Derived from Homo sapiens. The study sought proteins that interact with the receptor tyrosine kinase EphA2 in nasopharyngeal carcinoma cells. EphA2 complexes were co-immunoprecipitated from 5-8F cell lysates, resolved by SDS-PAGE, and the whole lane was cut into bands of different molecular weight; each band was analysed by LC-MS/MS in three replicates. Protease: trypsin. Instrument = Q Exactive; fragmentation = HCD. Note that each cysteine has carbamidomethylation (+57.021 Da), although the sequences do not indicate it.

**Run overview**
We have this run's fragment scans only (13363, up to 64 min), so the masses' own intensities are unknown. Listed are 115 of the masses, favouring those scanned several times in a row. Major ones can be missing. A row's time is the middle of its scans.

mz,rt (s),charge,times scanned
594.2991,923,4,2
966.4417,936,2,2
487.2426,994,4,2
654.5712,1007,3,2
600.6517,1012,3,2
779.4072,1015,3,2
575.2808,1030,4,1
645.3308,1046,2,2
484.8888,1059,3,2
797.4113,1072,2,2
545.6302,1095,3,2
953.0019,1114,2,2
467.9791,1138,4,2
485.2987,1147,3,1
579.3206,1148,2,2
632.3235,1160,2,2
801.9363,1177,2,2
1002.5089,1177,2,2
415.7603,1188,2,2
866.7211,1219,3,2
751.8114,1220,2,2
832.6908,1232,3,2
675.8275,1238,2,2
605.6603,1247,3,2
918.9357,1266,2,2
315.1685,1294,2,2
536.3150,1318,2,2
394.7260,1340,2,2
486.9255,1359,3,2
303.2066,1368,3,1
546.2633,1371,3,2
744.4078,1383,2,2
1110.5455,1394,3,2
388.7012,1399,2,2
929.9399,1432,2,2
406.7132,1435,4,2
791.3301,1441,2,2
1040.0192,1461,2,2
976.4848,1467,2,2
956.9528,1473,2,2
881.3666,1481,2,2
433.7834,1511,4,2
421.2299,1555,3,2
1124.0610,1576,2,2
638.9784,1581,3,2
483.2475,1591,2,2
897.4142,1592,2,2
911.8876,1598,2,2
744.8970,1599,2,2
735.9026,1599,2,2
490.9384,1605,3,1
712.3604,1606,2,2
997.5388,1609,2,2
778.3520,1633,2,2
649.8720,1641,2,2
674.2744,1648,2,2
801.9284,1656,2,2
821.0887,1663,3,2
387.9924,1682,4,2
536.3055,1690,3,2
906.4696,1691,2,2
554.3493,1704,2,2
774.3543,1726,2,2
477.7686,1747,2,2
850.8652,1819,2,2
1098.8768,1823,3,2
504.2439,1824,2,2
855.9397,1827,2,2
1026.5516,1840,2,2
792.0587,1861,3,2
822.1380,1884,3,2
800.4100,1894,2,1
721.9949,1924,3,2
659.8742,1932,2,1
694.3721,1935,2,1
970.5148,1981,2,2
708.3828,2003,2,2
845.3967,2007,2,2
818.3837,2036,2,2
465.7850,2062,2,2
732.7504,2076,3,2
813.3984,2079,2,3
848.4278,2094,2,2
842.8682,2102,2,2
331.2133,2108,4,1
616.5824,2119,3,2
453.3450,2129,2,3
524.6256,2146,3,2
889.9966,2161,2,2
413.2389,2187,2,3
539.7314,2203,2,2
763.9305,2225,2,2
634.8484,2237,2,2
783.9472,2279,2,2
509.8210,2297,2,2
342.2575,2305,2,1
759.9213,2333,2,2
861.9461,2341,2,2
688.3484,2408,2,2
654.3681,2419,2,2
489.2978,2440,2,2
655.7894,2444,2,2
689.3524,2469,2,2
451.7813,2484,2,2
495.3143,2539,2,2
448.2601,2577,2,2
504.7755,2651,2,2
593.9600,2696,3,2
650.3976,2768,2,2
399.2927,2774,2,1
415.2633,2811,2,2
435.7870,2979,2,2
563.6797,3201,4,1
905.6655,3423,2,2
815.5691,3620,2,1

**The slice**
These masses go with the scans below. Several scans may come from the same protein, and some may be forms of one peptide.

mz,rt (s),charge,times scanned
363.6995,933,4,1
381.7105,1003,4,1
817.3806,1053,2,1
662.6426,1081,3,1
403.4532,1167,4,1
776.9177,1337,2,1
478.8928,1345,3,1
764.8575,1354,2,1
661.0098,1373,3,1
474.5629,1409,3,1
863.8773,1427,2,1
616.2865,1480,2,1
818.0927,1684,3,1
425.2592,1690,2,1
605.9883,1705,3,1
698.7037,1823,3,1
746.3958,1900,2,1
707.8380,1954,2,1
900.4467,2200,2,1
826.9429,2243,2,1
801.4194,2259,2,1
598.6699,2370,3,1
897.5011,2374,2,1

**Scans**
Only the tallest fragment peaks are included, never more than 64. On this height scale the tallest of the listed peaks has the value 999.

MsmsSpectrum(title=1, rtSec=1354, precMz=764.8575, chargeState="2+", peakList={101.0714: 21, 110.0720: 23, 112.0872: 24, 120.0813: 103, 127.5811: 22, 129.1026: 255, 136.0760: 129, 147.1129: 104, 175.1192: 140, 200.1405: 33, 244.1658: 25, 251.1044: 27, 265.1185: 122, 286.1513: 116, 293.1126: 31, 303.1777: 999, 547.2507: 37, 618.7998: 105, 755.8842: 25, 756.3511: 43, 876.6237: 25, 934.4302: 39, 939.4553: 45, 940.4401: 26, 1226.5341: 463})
Proposed sequence: YEFGSLREEDQR
Assignment confidence: 0.90
Identified fragments:
- immonium Q, 101.07
- immonium R-NH3, 112.09
- immonium F, 120.08
- immonium Y, 136.08
- y1, 175.12
- a2, 265.12
- y2-NH3, 286.15
- b2, 293.11
- y2, 303.18
- y4, 547.25
- y10^2, 618.80
- precursor-NH3^2, 756.35
- b10, 1226.53

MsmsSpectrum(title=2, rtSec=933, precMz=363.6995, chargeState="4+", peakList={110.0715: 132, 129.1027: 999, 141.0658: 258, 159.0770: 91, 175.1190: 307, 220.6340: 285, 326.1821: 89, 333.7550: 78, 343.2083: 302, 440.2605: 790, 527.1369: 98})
Proposed sequence: KKDPPLSITHCR
Assignment confidence: 0.85
Could also be: something else, 0.15
Identified fragments:
- immonium H, 110.07
- b2^2, 129.10
- y1, 175.12
- b8^2, 440.26

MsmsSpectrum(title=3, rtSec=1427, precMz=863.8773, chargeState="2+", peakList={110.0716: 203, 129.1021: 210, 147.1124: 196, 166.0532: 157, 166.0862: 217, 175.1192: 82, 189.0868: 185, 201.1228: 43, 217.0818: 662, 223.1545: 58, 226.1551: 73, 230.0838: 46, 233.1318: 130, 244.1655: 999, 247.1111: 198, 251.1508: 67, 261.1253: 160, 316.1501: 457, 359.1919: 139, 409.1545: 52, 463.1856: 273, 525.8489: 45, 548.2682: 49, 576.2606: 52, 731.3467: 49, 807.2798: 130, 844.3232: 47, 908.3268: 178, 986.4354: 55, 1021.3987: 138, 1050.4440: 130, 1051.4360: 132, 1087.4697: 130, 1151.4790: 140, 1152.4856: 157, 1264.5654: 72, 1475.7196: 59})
Proposed sequence: SEVM(+15.99)LTGDM(+15.99)GSLDDPK
Assignment confidence: 0.99
Identified fragments:
- y1-H2O, 129.10
- y1, 147.11
- a2, 189.09
- SL internal, 201.12
- b2, 217.08
- y2-H2O, 226.16
- M(+15.99)L-CO internal, 233.13
- y2, 244.17
- VM(+15.99) internal, 247.11
- M(+15.99)L internal, 261.13
- b3, 316.15
- y3, 359.19
- b4, 463.19
- y10-CH4SO, 986.44
- y10, 1050.44
- y11, 1151.48
- y11 M+1, 1152.49
- y12, 1264.57

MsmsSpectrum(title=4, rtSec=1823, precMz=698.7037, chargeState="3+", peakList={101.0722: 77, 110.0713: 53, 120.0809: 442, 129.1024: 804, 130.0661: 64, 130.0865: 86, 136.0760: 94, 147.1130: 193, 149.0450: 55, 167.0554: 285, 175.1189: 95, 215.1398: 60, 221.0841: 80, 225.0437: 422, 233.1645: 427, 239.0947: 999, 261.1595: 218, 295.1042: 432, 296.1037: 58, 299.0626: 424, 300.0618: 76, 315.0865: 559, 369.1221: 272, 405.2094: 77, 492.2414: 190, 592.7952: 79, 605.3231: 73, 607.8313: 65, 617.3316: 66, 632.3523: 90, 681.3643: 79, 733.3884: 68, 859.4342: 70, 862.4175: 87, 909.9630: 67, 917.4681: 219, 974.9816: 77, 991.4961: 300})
Proposed sequence: IFSQRPFDKLEQLSSGNK
Assignment confidence: 0.98
Identified fragments:
- immonium Q, 101.07
- immonium F, 120.08
- y1-H2O, 129.10
- y1-NH3, 130.09
- y1, 147.11
- a2, 233.16
- b2, 261.16
- y4, 405.21
- y5, 492.24
- y6, 605.32
- b5, 632.35
- b11^2, 681.36
- y7, 733.39
- b8, 991.50

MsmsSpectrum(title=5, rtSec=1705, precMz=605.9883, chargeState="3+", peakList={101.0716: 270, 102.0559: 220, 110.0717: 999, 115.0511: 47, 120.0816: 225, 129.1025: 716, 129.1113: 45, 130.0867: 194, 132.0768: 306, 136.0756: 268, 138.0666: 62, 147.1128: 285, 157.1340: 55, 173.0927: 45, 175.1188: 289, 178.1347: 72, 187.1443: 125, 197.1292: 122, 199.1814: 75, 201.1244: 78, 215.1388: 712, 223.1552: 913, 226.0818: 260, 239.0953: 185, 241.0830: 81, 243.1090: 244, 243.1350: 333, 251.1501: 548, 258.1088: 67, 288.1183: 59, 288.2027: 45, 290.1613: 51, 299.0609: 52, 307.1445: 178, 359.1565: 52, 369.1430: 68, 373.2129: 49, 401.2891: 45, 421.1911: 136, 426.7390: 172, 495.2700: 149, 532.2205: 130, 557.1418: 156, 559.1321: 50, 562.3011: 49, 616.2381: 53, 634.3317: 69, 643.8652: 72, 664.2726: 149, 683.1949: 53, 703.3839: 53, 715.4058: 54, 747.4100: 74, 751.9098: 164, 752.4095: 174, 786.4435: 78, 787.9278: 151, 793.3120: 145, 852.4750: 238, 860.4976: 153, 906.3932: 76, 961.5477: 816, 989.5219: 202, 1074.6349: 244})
Proposed sequence: NQASEALLHHANELIR
Assignment confidence: 0.99
Identified fragments:
- immonium Q, 101.07
- immonium E, 102.06
- immonium H, 110.07
- y1, 175.12
- b2-NH3, 226.08
- b2, 243.11
- ASE internal, 288.12
- y2, 288.20
- ASEA internal, 359.16
- y3, 401.29
- y7^2, 426.74
- y8^2, 495.27
- y11^2, 643.87
- y6, 715.41
- y13^2, 751.91
- y13^2 M+1, 752.41
- y7, 852.48
- y8, 989.52

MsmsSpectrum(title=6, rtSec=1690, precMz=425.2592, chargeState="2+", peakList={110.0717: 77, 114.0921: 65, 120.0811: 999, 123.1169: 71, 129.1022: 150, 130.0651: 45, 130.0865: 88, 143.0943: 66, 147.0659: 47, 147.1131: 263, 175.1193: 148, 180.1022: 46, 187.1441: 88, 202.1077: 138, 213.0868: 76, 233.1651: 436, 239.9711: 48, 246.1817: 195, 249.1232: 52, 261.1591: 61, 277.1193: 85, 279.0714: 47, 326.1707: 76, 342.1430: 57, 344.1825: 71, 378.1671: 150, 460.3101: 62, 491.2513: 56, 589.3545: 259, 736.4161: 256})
Proposed sequence: IFSLLEK
Assignment confidence: 0.85
Could also be: something else, 0.15
Identified fragments:
- immonium F, 120.08
- y1-H2O, 129.10
- y1-NH3, 130.09
- y1, 147.11
- a2, 233.17
- b2, 261.16
- y5, 589.35
- y6, 736.42

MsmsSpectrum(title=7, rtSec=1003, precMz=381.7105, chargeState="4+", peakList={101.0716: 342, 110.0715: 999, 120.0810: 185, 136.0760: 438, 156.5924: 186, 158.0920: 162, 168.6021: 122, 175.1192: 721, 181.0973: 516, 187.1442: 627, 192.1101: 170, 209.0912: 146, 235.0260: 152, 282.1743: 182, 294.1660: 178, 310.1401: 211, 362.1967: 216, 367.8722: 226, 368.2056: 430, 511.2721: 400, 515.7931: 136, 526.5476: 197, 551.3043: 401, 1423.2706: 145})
Proposed sequence: (-17.03)-QPTLHRPSIQAHR
Assignment confidence: 0.99
Identified fragments:
- immonium Q, 101.07
- immonium H, 110.07
- y2^2, 156.59
- y1-NH3, 158.09
- y1, 175.12
- a2, 181.10
- y3^2, 192.11
- b2, 209.09
- y2-H2O, 294.17
- b3, 310.14
- y9^3, 367.87
- y4, 511.27
- y9^2, 551.30

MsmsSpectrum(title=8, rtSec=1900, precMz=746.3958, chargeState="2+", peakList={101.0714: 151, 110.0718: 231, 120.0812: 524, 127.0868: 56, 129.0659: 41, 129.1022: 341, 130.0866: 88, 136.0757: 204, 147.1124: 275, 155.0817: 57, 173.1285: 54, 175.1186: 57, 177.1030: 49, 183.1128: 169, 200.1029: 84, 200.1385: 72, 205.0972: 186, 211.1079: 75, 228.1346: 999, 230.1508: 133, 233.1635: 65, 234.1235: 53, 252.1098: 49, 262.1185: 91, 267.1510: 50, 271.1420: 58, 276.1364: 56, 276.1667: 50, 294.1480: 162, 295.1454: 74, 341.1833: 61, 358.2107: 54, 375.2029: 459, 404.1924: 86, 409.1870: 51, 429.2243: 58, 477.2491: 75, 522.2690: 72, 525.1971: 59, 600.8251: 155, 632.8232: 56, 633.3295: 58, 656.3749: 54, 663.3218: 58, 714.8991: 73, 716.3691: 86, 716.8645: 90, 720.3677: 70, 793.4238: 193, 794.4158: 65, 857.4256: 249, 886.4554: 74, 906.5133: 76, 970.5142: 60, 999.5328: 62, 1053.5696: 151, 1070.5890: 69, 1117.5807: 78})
Proposed sequence: LNFFIHNLAQM(+15.99)K
Assignment confidence: 0.99
Identified fragments:
- immonium Q, 101.07
- immonium H, 110.07
- immonium F, 120.08
- y1-H2O, 129.10
- y1-NH3, 130.09
- y1, 147.11
- AQ internal, 200.10
- a2, 200.14
- b2-NH3, 211.11
- b2, 228.13
- y2-CH4SO, 230.15
- NF-CO internal, 234.12
- HN internal, 252.11
- NF internal, 262.12
- FF-CO internal, 267.15
- y2-H2O, 276.14
- y2, 294.15
- FF internal, 295.15
- y3-CH4SO, 358.21
- b3, 375.20
- y3-H2O, 404.19
- NFF internal, 409.19
- y7^2, 429.22
- y8-NH3^2, 477.25
- b4, 522.27
- y10-CH4SO^2, 600.83
- y10^2, 632.82
- y10^2 M+1, 633.33
- y6-CH4SO, 656.37
- y6, 720.37
- y7, 857.43
- b7, 886.46
- y8-CH4SO, 906.51
- y8, 970.51
- b8, 999.53
- b9, 1070.59
- y9, 1117.58

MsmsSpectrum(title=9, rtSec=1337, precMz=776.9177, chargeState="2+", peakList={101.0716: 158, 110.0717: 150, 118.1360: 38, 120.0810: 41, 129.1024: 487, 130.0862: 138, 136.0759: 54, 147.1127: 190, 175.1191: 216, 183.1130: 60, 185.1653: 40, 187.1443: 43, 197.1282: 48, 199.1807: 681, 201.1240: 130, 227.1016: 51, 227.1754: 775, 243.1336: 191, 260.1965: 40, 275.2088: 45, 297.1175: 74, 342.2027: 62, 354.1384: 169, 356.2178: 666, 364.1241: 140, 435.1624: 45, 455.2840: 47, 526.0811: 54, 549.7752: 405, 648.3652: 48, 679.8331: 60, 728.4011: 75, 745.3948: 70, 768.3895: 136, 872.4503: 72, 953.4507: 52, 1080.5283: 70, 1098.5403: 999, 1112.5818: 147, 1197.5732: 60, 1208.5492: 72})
Proposed sequence: ILEVPESHTASELK
Assignment confidence: 0.99
Identified fragments:
- immonium H, 110.07
- y1-H2O, 129.10
- y1-NH3, 130.09
- y1, 147.11
- VP internal, 197.13
- a2, 199.18
- PE internal, 227.10
- b2, 227.18
- LE internal, 243.13
- y2, 260.20
- LEV internal, 342.20
- ESH internal, 354.14
- b3, 356.22
- b4, 455.28
- y10^2, 549.78
- y8, 872.45
- y10-H2O, 1080.53
- y10, 1098.54

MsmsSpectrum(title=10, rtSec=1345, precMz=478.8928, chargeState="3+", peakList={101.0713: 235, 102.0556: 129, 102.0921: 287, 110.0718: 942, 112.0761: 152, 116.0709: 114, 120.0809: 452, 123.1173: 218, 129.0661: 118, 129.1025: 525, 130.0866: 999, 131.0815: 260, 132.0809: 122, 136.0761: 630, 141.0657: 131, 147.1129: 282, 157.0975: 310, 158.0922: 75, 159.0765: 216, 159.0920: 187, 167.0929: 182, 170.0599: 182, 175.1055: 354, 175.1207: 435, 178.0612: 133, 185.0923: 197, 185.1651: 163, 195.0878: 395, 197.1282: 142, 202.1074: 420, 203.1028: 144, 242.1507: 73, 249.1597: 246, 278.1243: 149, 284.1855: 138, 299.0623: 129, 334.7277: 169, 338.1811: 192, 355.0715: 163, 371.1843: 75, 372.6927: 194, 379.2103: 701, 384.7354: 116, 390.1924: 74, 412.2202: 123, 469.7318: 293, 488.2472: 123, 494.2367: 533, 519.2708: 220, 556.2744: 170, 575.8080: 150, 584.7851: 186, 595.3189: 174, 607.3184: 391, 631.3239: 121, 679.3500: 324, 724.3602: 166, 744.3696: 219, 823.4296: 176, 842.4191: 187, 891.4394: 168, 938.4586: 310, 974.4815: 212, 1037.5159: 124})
Proposed sequence: TTGHM(+15.99)FHIDFGR
Assignment confidence: 0.99
Identified fragments:
- immonium H, 110.07
- immonium F, 120.08
- y1-NH3, 158.09
- a2, 175.11
- y1, 175.12
- b2-H2O, 185.09
- b2, 203.10
- y6^2, 372.69
- y3, 379.21
- y4, 494.24
- y5, 607.32
- y6, 744.37
- y7, 891.44
- y8-CH4SO, 974.48

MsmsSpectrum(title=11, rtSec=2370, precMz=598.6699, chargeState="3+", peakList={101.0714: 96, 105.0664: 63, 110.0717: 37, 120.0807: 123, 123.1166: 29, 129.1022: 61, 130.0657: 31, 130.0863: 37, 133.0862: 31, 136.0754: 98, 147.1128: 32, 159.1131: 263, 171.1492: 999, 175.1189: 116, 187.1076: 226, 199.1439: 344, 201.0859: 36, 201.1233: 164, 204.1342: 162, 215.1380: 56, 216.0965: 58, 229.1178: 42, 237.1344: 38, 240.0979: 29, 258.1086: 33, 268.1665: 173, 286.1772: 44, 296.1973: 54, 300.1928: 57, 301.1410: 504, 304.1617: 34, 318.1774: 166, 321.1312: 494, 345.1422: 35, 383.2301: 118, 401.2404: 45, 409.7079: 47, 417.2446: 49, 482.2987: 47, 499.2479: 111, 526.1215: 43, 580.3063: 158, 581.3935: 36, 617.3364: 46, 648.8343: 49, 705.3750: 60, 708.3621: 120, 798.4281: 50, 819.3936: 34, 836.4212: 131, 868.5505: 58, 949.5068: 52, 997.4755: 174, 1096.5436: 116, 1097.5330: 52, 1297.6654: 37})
Proposed sequence: VVSVLTVVHQDWLNGK
Assignment confidence: 0.99
Identified fragments:
- immonium Q, 101.07
- immonium H, 110.07
- y1-H2O, 129.10
- y1-NH3, 130.09
- y1, 147.11
- a2, 171.15
- y2-NH3, 187.11
- b2, 199.14
- TV internal, 201.12
- y2, 204.13
- LT internal, 215.14
- VH internal, 237.13
- b3-H2O, 268.17
- b3, 286.18
- SVL internal, 300.19
- y3, 318.18
- SVLT internal, 401.24
- y8^2, 499.25
- y5, 617.34
- y11^2, 648.83
- y12^2, 705.38
- y14^2, 798.43
- y8, 997.48
- y9, 1096.54
Further peaks fit a co-eluting peptide: SQEEAEGILQQYIER, 3+, precursor 598.30. Ions: y1 175.12, b2 216.10, y2 304.16, b3 345.14, y3 417.24, y4 580.31, y5 708.36, y6 836.42, y7 949.51

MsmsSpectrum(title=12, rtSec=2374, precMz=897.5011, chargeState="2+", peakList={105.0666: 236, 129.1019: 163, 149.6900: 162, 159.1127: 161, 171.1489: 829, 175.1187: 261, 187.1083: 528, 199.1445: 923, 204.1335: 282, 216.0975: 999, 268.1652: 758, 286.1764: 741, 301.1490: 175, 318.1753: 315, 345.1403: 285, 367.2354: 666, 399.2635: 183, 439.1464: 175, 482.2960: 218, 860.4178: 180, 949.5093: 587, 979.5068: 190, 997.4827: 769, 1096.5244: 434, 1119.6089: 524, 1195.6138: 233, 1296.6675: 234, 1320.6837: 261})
The same neutral mass as scan 11, at another charge and at about the same time. Shared peaks include that scan's b2, b3, y2, y3 and y8.
Proposed sequence: VVSVLTVVHQDWLNGK
Assignment confidence: 0.99
Identified fragments:
- y1-H2O, 129.10
- a2, 171.15
- y2-NH3, 187.11
- b2, 199.14
- y2, 204.13
- b3-H2O, 268.17
- b3, 286.18
- y3-NH3, 301.15
- y3, 318.18
- b4-H2O, 367.24
- y7, 860.42
- y8, 997.48
- y10, 1195.61
- y11, 1296.67

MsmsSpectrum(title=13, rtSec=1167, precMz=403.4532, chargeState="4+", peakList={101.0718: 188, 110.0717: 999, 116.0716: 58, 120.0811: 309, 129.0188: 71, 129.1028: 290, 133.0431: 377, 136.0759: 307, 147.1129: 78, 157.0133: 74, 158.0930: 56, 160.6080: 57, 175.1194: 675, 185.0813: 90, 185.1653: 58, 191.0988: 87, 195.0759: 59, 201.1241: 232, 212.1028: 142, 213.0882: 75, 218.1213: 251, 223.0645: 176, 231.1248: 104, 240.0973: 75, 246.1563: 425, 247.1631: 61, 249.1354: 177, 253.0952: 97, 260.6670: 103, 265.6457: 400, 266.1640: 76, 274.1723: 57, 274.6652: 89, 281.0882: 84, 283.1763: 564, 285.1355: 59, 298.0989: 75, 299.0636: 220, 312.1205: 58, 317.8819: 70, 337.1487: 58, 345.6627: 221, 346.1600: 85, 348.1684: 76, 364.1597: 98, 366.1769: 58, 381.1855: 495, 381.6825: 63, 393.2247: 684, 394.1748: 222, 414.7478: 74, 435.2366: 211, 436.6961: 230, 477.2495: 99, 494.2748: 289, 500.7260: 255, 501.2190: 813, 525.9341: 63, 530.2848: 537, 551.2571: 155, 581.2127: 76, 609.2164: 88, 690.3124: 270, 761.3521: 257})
Proposed sequence: KHDLVQEACHFAR
Assignment confidence: 0.99
Identified fragments:
- immonium Q, 101.07
- immonium H, 110.07
- immonium F, 120.08
- immonium C(cam), 133.04
- y1-NH3, 158.09
- y1, 175.12
- b3^2, 191.10
- y2, 246.16
- b2-NH3, 249.14
- HD internal, 253.10
- y4^2, 265.65
- b2, 266.16
- HF internal, 285.14
- CH internal, 298.10
- y5-NH3^2, 337.15
- y5^2, 345.66
- b3-NH3, 364.16
- HDL internal, 366.18
- b3, 381.19
- y3, 393.22
- y7-H2O^2, 436.70
- b4-NH3, 477.25
- b4, 494.27
- y8-H2O^2, 500.73
- y8-NH3^2, 501.22
- y4, 530.28
- y5, 690.31
- y6, 761.35

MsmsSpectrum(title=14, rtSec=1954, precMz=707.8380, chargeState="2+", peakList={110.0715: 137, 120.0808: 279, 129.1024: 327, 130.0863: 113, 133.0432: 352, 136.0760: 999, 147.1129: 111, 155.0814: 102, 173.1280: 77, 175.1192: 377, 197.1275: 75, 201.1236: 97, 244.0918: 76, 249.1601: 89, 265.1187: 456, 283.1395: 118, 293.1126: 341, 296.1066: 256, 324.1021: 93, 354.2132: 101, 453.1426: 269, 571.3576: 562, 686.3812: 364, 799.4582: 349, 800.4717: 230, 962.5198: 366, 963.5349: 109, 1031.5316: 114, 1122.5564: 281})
Proposed sequence: YECYLDSPLVR
Assignment confidence: 0.99
Identified fragments:
- immonium C(cam), 133.04
- immonium Y, 136.08
- y1, 175.12
- a2, 265.12
- b2, 293.11
- CY-CO internal, 296.11
- CY internal, 324.10
- b3, 453.14
- y5, 571.36
- y6, 686.38
- y7, 799.46
- y8, 962.52
- y9, 1122.56

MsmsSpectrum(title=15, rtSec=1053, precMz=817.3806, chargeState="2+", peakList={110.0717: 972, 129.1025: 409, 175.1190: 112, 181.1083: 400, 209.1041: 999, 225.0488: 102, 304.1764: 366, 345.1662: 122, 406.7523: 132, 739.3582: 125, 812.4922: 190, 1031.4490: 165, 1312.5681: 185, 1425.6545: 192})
Proposed sequence: HALGSHEYIQYCR
Assignment confidence: 0.90
Identified fragments:
- immonium H, 110.07
- y1, 175.12
- a2, 181.11
- b2, 209.10
- b3-H2O, 304.18
- y5, 739.36
- y7, 1031.45
- y10, 1312.57
- y11, 1425.65

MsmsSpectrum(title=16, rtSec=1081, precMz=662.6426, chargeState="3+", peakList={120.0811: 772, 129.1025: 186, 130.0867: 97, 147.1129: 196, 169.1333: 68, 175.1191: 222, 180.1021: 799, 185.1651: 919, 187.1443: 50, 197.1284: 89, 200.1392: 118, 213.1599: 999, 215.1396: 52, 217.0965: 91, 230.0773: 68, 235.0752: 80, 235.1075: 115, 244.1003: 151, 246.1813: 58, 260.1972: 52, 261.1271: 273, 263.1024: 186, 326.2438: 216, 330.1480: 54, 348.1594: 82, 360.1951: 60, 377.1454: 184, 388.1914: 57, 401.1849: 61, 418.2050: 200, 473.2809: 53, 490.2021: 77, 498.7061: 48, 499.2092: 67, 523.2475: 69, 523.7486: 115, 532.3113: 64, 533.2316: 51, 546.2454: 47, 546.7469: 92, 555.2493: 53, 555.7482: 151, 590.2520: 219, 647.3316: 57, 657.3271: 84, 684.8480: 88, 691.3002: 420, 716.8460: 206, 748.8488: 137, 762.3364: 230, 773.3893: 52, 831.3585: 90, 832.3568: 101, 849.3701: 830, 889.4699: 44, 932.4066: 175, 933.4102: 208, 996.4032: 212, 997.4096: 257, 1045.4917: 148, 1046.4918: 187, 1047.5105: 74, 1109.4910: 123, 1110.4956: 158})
Proposed sequence: FDNIGM(+15.99)NAM(+15.99)ANKDNASLK
Assignment confidence: 0.90
Identified fragments:
- immonium F, 120.08
- y1-H2O, 129.10
- y1-NH3, 130.09
- y1, 147.11
- a2, 235.11
- y2, 260.20
- b2, 263.10
- b3, 377.15
- y5, 532.31
- y6, 647.33
- y14-CH4SO^2, 716.85
- y14^2, 748.85
- y8, 889.47

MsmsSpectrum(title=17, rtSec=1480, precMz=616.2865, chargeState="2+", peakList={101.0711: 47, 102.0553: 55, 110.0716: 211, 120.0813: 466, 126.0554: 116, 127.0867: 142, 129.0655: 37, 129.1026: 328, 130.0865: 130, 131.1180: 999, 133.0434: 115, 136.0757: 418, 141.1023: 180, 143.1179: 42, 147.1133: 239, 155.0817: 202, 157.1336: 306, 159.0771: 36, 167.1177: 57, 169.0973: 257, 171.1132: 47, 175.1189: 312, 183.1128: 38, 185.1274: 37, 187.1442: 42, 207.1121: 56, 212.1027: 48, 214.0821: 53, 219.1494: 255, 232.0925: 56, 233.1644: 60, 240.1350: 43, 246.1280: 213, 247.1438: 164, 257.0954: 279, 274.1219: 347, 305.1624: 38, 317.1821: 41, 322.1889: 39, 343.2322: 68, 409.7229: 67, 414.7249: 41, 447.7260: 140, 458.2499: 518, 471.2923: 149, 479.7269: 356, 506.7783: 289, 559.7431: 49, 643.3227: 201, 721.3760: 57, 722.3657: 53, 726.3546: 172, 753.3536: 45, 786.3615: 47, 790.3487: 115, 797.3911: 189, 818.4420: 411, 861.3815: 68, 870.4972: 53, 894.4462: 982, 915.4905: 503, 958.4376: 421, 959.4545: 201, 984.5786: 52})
Proposed sequence: LCPAM(+15.99)GYTFR
Assignment confidence: 0.99
Identified fragments:
- immonium F, 120.08
- immonium C(cam), 133.04
- immonium Y, 136.08
- y1, 175.12
- a2, 246.13
- b2, 274.12
- y2-NH3, 305.16
- y2, 322.19
- y8-CH4SO^2, 447.73
- y8^2, 479.73
- y9^2, 559.74
- y5, 643.32
- y6-CH4SO, 726.35
- y6, 790.35
- y7-CH4SO, 797.39
- y7, 861.38
- y8-CH4SO, 894.45
- y8, 958.44

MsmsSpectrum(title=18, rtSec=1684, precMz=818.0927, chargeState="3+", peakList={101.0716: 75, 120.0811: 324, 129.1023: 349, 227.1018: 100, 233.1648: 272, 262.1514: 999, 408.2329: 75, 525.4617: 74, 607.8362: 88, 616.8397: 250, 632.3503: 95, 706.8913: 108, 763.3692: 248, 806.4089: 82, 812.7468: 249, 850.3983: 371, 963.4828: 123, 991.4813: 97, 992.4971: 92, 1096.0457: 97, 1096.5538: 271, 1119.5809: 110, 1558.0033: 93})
Against scan 4, the neutral mass is about 358.17 Da heavier. Shared peaks include that scan's b5 and b8. Shifted by that mass: that scan's y4 to 763.37 (y7 here), y5 to 850.40 (y8 here), y6 to 963.48 (y9 here).
Proposed sequence: IFSQRPFDKLEQLSSGNKDSR
Assignment confidence: 0.90
Identified fragments:
- immonium Q, 101.07
- immonium F, 120.08
- a2, 233.16
- y2, 262.15
- b10-H2O^2, 607.84
- b10^2, 616.84
- b5, 632.35
- y7, 763.37
- y8, 850.40
- y9, 963.48
- b8, 991.48
- b19^2, 1096.05
- y19^2, 1096.55
- b9, 1119.58

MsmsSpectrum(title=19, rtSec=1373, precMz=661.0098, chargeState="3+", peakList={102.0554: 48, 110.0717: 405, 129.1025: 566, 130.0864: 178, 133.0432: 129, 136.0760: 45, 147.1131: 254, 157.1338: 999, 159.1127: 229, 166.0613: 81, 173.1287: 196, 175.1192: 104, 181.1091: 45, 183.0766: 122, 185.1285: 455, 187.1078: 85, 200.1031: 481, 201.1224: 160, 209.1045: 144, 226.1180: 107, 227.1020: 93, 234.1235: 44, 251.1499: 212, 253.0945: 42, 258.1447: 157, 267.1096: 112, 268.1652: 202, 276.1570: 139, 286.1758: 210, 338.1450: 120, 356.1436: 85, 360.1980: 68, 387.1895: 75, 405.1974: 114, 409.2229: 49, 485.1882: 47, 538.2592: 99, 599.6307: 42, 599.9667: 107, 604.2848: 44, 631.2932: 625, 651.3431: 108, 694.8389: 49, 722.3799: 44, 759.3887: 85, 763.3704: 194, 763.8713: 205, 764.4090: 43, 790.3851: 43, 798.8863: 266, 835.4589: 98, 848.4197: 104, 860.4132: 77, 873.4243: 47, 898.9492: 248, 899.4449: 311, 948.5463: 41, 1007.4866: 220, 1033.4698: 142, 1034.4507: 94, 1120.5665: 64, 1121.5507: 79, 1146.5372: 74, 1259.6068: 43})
Proposed sequence: ALTVAHELLCNKPEEEK
Assignment confidence: 0.99
Identified fragments:
- immonium E, 102.06
- immonium H, 110.07
- y1-H2O, 129.10
- y1-NH3, 130.09
- immonium C(cam), 133.04
- y1, 147.11
- a2, 157.13
- TV-CO internal, 173.13
- AH-CO internal, 181.11
- b2, 185.13
- TV internal, 201.12
- AH internal, 209.10
- PE internal, 227.10
- y2-H2O, 258.14
- HE internal, 267.11
- b3-H2O, 268.17
- y2, 276.16
- b3, 286.18
- AHE internal, 338.15
- PEE internal, 356.14
- y3-H2O, 387.19
- y3, 405.20
- PEEE internal, 485.19
- y15^3, 599.63
- y5, 631.29
- y11^2, 694.84
- b7, 722.38
- y6, 759.39
- y12^2, 763.37
- y12^2 M+1, 763.87
- y13-NH3^2, 790.39
- y13^2, 798.89
- b8, 835.46
- y14^2, 848.42
- y7, 873.42
- y15^2, 898.95
- y15^2 M+1, 899.44
- b9, 948.55
- y8, 1033.47
- y9, 1146.54
- y10, 1259.61

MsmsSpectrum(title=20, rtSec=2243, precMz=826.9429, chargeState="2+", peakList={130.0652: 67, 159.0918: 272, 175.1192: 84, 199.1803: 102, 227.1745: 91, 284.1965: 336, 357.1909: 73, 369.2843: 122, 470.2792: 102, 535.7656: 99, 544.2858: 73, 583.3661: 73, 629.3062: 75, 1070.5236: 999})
Proposed sequence: LLGLWPATQENPSAR
Assignment confidence: 0.90
Identified fragments:
- immonium W, 159.09
- y1, 175.12
- a2, 199.18
- b2, 227.17
- b3, 284.20
- GLW internal, 357.19
- LGLW internal, 470.28
- y10^2, 535.77
- y5, 544.29
- b5, 583.37
- y10, 1070.52

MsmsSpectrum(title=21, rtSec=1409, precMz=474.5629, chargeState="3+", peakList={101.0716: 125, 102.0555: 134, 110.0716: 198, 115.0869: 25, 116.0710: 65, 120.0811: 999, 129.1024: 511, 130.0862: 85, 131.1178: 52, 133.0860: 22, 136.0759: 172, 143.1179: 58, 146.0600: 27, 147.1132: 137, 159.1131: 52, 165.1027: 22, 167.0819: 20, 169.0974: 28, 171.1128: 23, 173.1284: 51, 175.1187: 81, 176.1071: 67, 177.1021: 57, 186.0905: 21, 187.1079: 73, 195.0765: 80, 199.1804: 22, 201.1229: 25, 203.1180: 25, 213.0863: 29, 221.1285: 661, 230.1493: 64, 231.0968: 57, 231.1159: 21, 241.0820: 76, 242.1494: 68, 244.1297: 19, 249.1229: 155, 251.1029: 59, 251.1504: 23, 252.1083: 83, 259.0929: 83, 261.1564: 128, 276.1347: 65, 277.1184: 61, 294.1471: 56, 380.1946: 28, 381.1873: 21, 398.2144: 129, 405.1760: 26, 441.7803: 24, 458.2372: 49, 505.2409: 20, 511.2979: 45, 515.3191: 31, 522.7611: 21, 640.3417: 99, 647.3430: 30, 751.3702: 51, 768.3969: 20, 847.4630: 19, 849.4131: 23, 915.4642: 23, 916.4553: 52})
Proposed sequence: TFEEFQELHNK
Assignment confidence: 0.99
Identified fragments:
- immonium Q, 101.07
- immonium E, 102.06
- immonium H, 110.07
- immonium F, 120.08
- y1-H2O, 129.10
- y1-NH3, 130.09
- y1, 147.11
- a2, 221.13
- EE-CO internal, 231.10
- b2-H2O, 231.12
- EE-H2O internal, 241.08
- y2-NH3, 244.13
- b2, 249.12
- LH internal, 251.15
- HN internal, 252.11
- EE internal, 259.09
- y2, 261.16
- FQ internal, 276.13
- FE internal, 277.12
- ELH internal, 380.19
- y3-NH3, 381.19
- y3, 398.21
- EFQ internal, 405.18
- y7^2, 458.24
- y4, 511.30
- y8^2, 522.76
- y5, 640.34
- y6-NH3, 751.37
- y6, 768.40
- y7, 915.46

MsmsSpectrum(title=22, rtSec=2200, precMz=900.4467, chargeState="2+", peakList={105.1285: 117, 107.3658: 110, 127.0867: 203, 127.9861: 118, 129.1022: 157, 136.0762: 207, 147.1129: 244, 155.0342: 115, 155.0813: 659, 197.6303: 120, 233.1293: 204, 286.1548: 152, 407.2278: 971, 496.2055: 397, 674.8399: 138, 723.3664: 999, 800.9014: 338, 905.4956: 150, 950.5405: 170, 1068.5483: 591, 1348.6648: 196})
Proposed sequence: no peptide assigned

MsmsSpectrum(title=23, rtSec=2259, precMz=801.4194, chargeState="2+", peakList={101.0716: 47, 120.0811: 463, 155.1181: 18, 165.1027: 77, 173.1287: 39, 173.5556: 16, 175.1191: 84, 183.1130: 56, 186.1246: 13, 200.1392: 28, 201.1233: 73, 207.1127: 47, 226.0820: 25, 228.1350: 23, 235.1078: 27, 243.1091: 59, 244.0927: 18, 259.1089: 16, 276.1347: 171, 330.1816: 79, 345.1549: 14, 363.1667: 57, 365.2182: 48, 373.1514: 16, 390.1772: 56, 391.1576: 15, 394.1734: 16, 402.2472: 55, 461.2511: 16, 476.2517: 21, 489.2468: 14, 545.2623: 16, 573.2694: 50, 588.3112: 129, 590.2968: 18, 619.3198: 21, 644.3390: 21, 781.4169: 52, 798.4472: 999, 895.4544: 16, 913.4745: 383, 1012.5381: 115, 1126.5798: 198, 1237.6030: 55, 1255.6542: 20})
Proposed sequence: LSFQNVDPLGENIR
Assignment confidence: 0.99
Identified fragments:
- immonium Q, 101.07
- immonium F, 120.08
- a2, 173.13
- y1, 175.12
- b2-H2O, 183.11
- NI-CO internal, 200.14
- b2, 201.12
- SF-CO internal, 207.11
- EN-H2O internal, 226.08
- NI internal, 228.14
- SF internal, 235.11
- QN internal, 243.11
- EN internal, 244.09
- FQ internal, 276.13
- b3-H2O, 330.18
- SFQ-H2O internal, 345.15
- SFQ internal, 363.17
- FQN internal, 390.18
- y3, 402.25
- b4, 476.25
- FQNV internal, 489.25
- b5-NH3, 573.27
- y5, 588.31
- b5, 590.30
- y11-NH3^2, 619.32
- y7-NH3, 781.42
- y7, 798.45
- y8-H2O, 895.45
- y8, 913.47
- y9, 1012.54
- y10, 1126.58

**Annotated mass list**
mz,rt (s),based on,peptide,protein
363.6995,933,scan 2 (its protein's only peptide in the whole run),KKDPPLSITHCR,IGSF9B (rests on one peptide)
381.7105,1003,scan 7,(-17.03)-QPTLHRPSIQAHR,POLR1A
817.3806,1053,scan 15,HALGSHEYIQYCR,PIK3C2B
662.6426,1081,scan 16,FDNIGM(+15.99)NAM(+15.99)ANKDNASLK,CEBPZ
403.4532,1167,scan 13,KHDLVQEACHFAR,PIK3C2B
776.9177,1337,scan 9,ILEVPESHTASELK,MARF1
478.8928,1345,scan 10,TTGHM(+15.99)FHIDFGR,PIK3C2B
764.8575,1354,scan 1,YEFGSLREEDQR,PIK3C2B
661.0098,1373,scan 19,ALTVAHELLCNKPEEEK,CEBPZ
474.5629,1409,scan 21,TFEEFQELHNK,PIK3C2B
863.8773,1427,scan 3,SEVM(+15.99)LTGDM(+15.99)GSLDDPK,FNDC3B
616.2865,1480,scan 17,LCPAM(+15.99)GYTFR,FNDC3B
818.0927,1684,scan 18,IFSQRPFDKLEQLSSGNKDSR,CEBPZ
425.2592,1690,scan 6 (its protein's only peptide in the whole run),IFSLLEK,WDR19 (rests on one peptide)
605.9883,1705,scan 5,NQASEALLHHANELIR,MARF1
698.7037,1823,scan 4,IFSQRPFDKLEQLSSGNK,CEBPZ
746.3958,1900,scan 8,LNFFIHNLAQM(+15.99)K,PIK3C2B
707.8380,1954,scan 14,YECYLDSPLVR,PIK3C2B
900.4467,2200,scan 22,no label,-
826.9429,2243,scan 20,LLGLWPATQENPSAR,PIK3C2B
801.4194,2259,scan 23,LSFQNVDPLGENIR,PIK3C2B
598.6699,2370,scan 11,VVSVLTVVHQDWLNGK,IGHG2
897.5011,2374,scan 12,VVSVLTVVHQDWLNGK,IGHG2

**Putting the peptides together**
- Scans 1, 8, 10, 13, 14, 15, 20, 21 and 23: 9 peptides of Phosphatidylinositol 4-phosphate 3-kinase C2 domain-containing subunit beta (PIK3C2B, O00750). These scans cover residues 439-451, 617-629, 753-767, 806-817, 928-938, 1066-1079, 1205-1216, 1331-1342 and 1405-1415 of its 1634 residues.
- Scans 3 and 17: 2 peptides of Fibronectin type III domain-containing protein 3B (FNDC3B, Q53EP0). These scans cover residues 441-450 and 1153-1168 of its 1204 residues.
- Scans 4, 16, 18 and 19: 4 peptides of CCAAT/enhancer-binding protein zeta (CEBPZ, Q03701). These scans cover residues 306-326, 365-381 and 994-1011 of its 1054 residues.
- Scans 5 and 9: 2 peptides of Meiosis regulator and mRNA stability factor 1 (MARF1, Q9Y4F3). These scans cover residues 476-491 and 1585-1598 of its 1742 residues.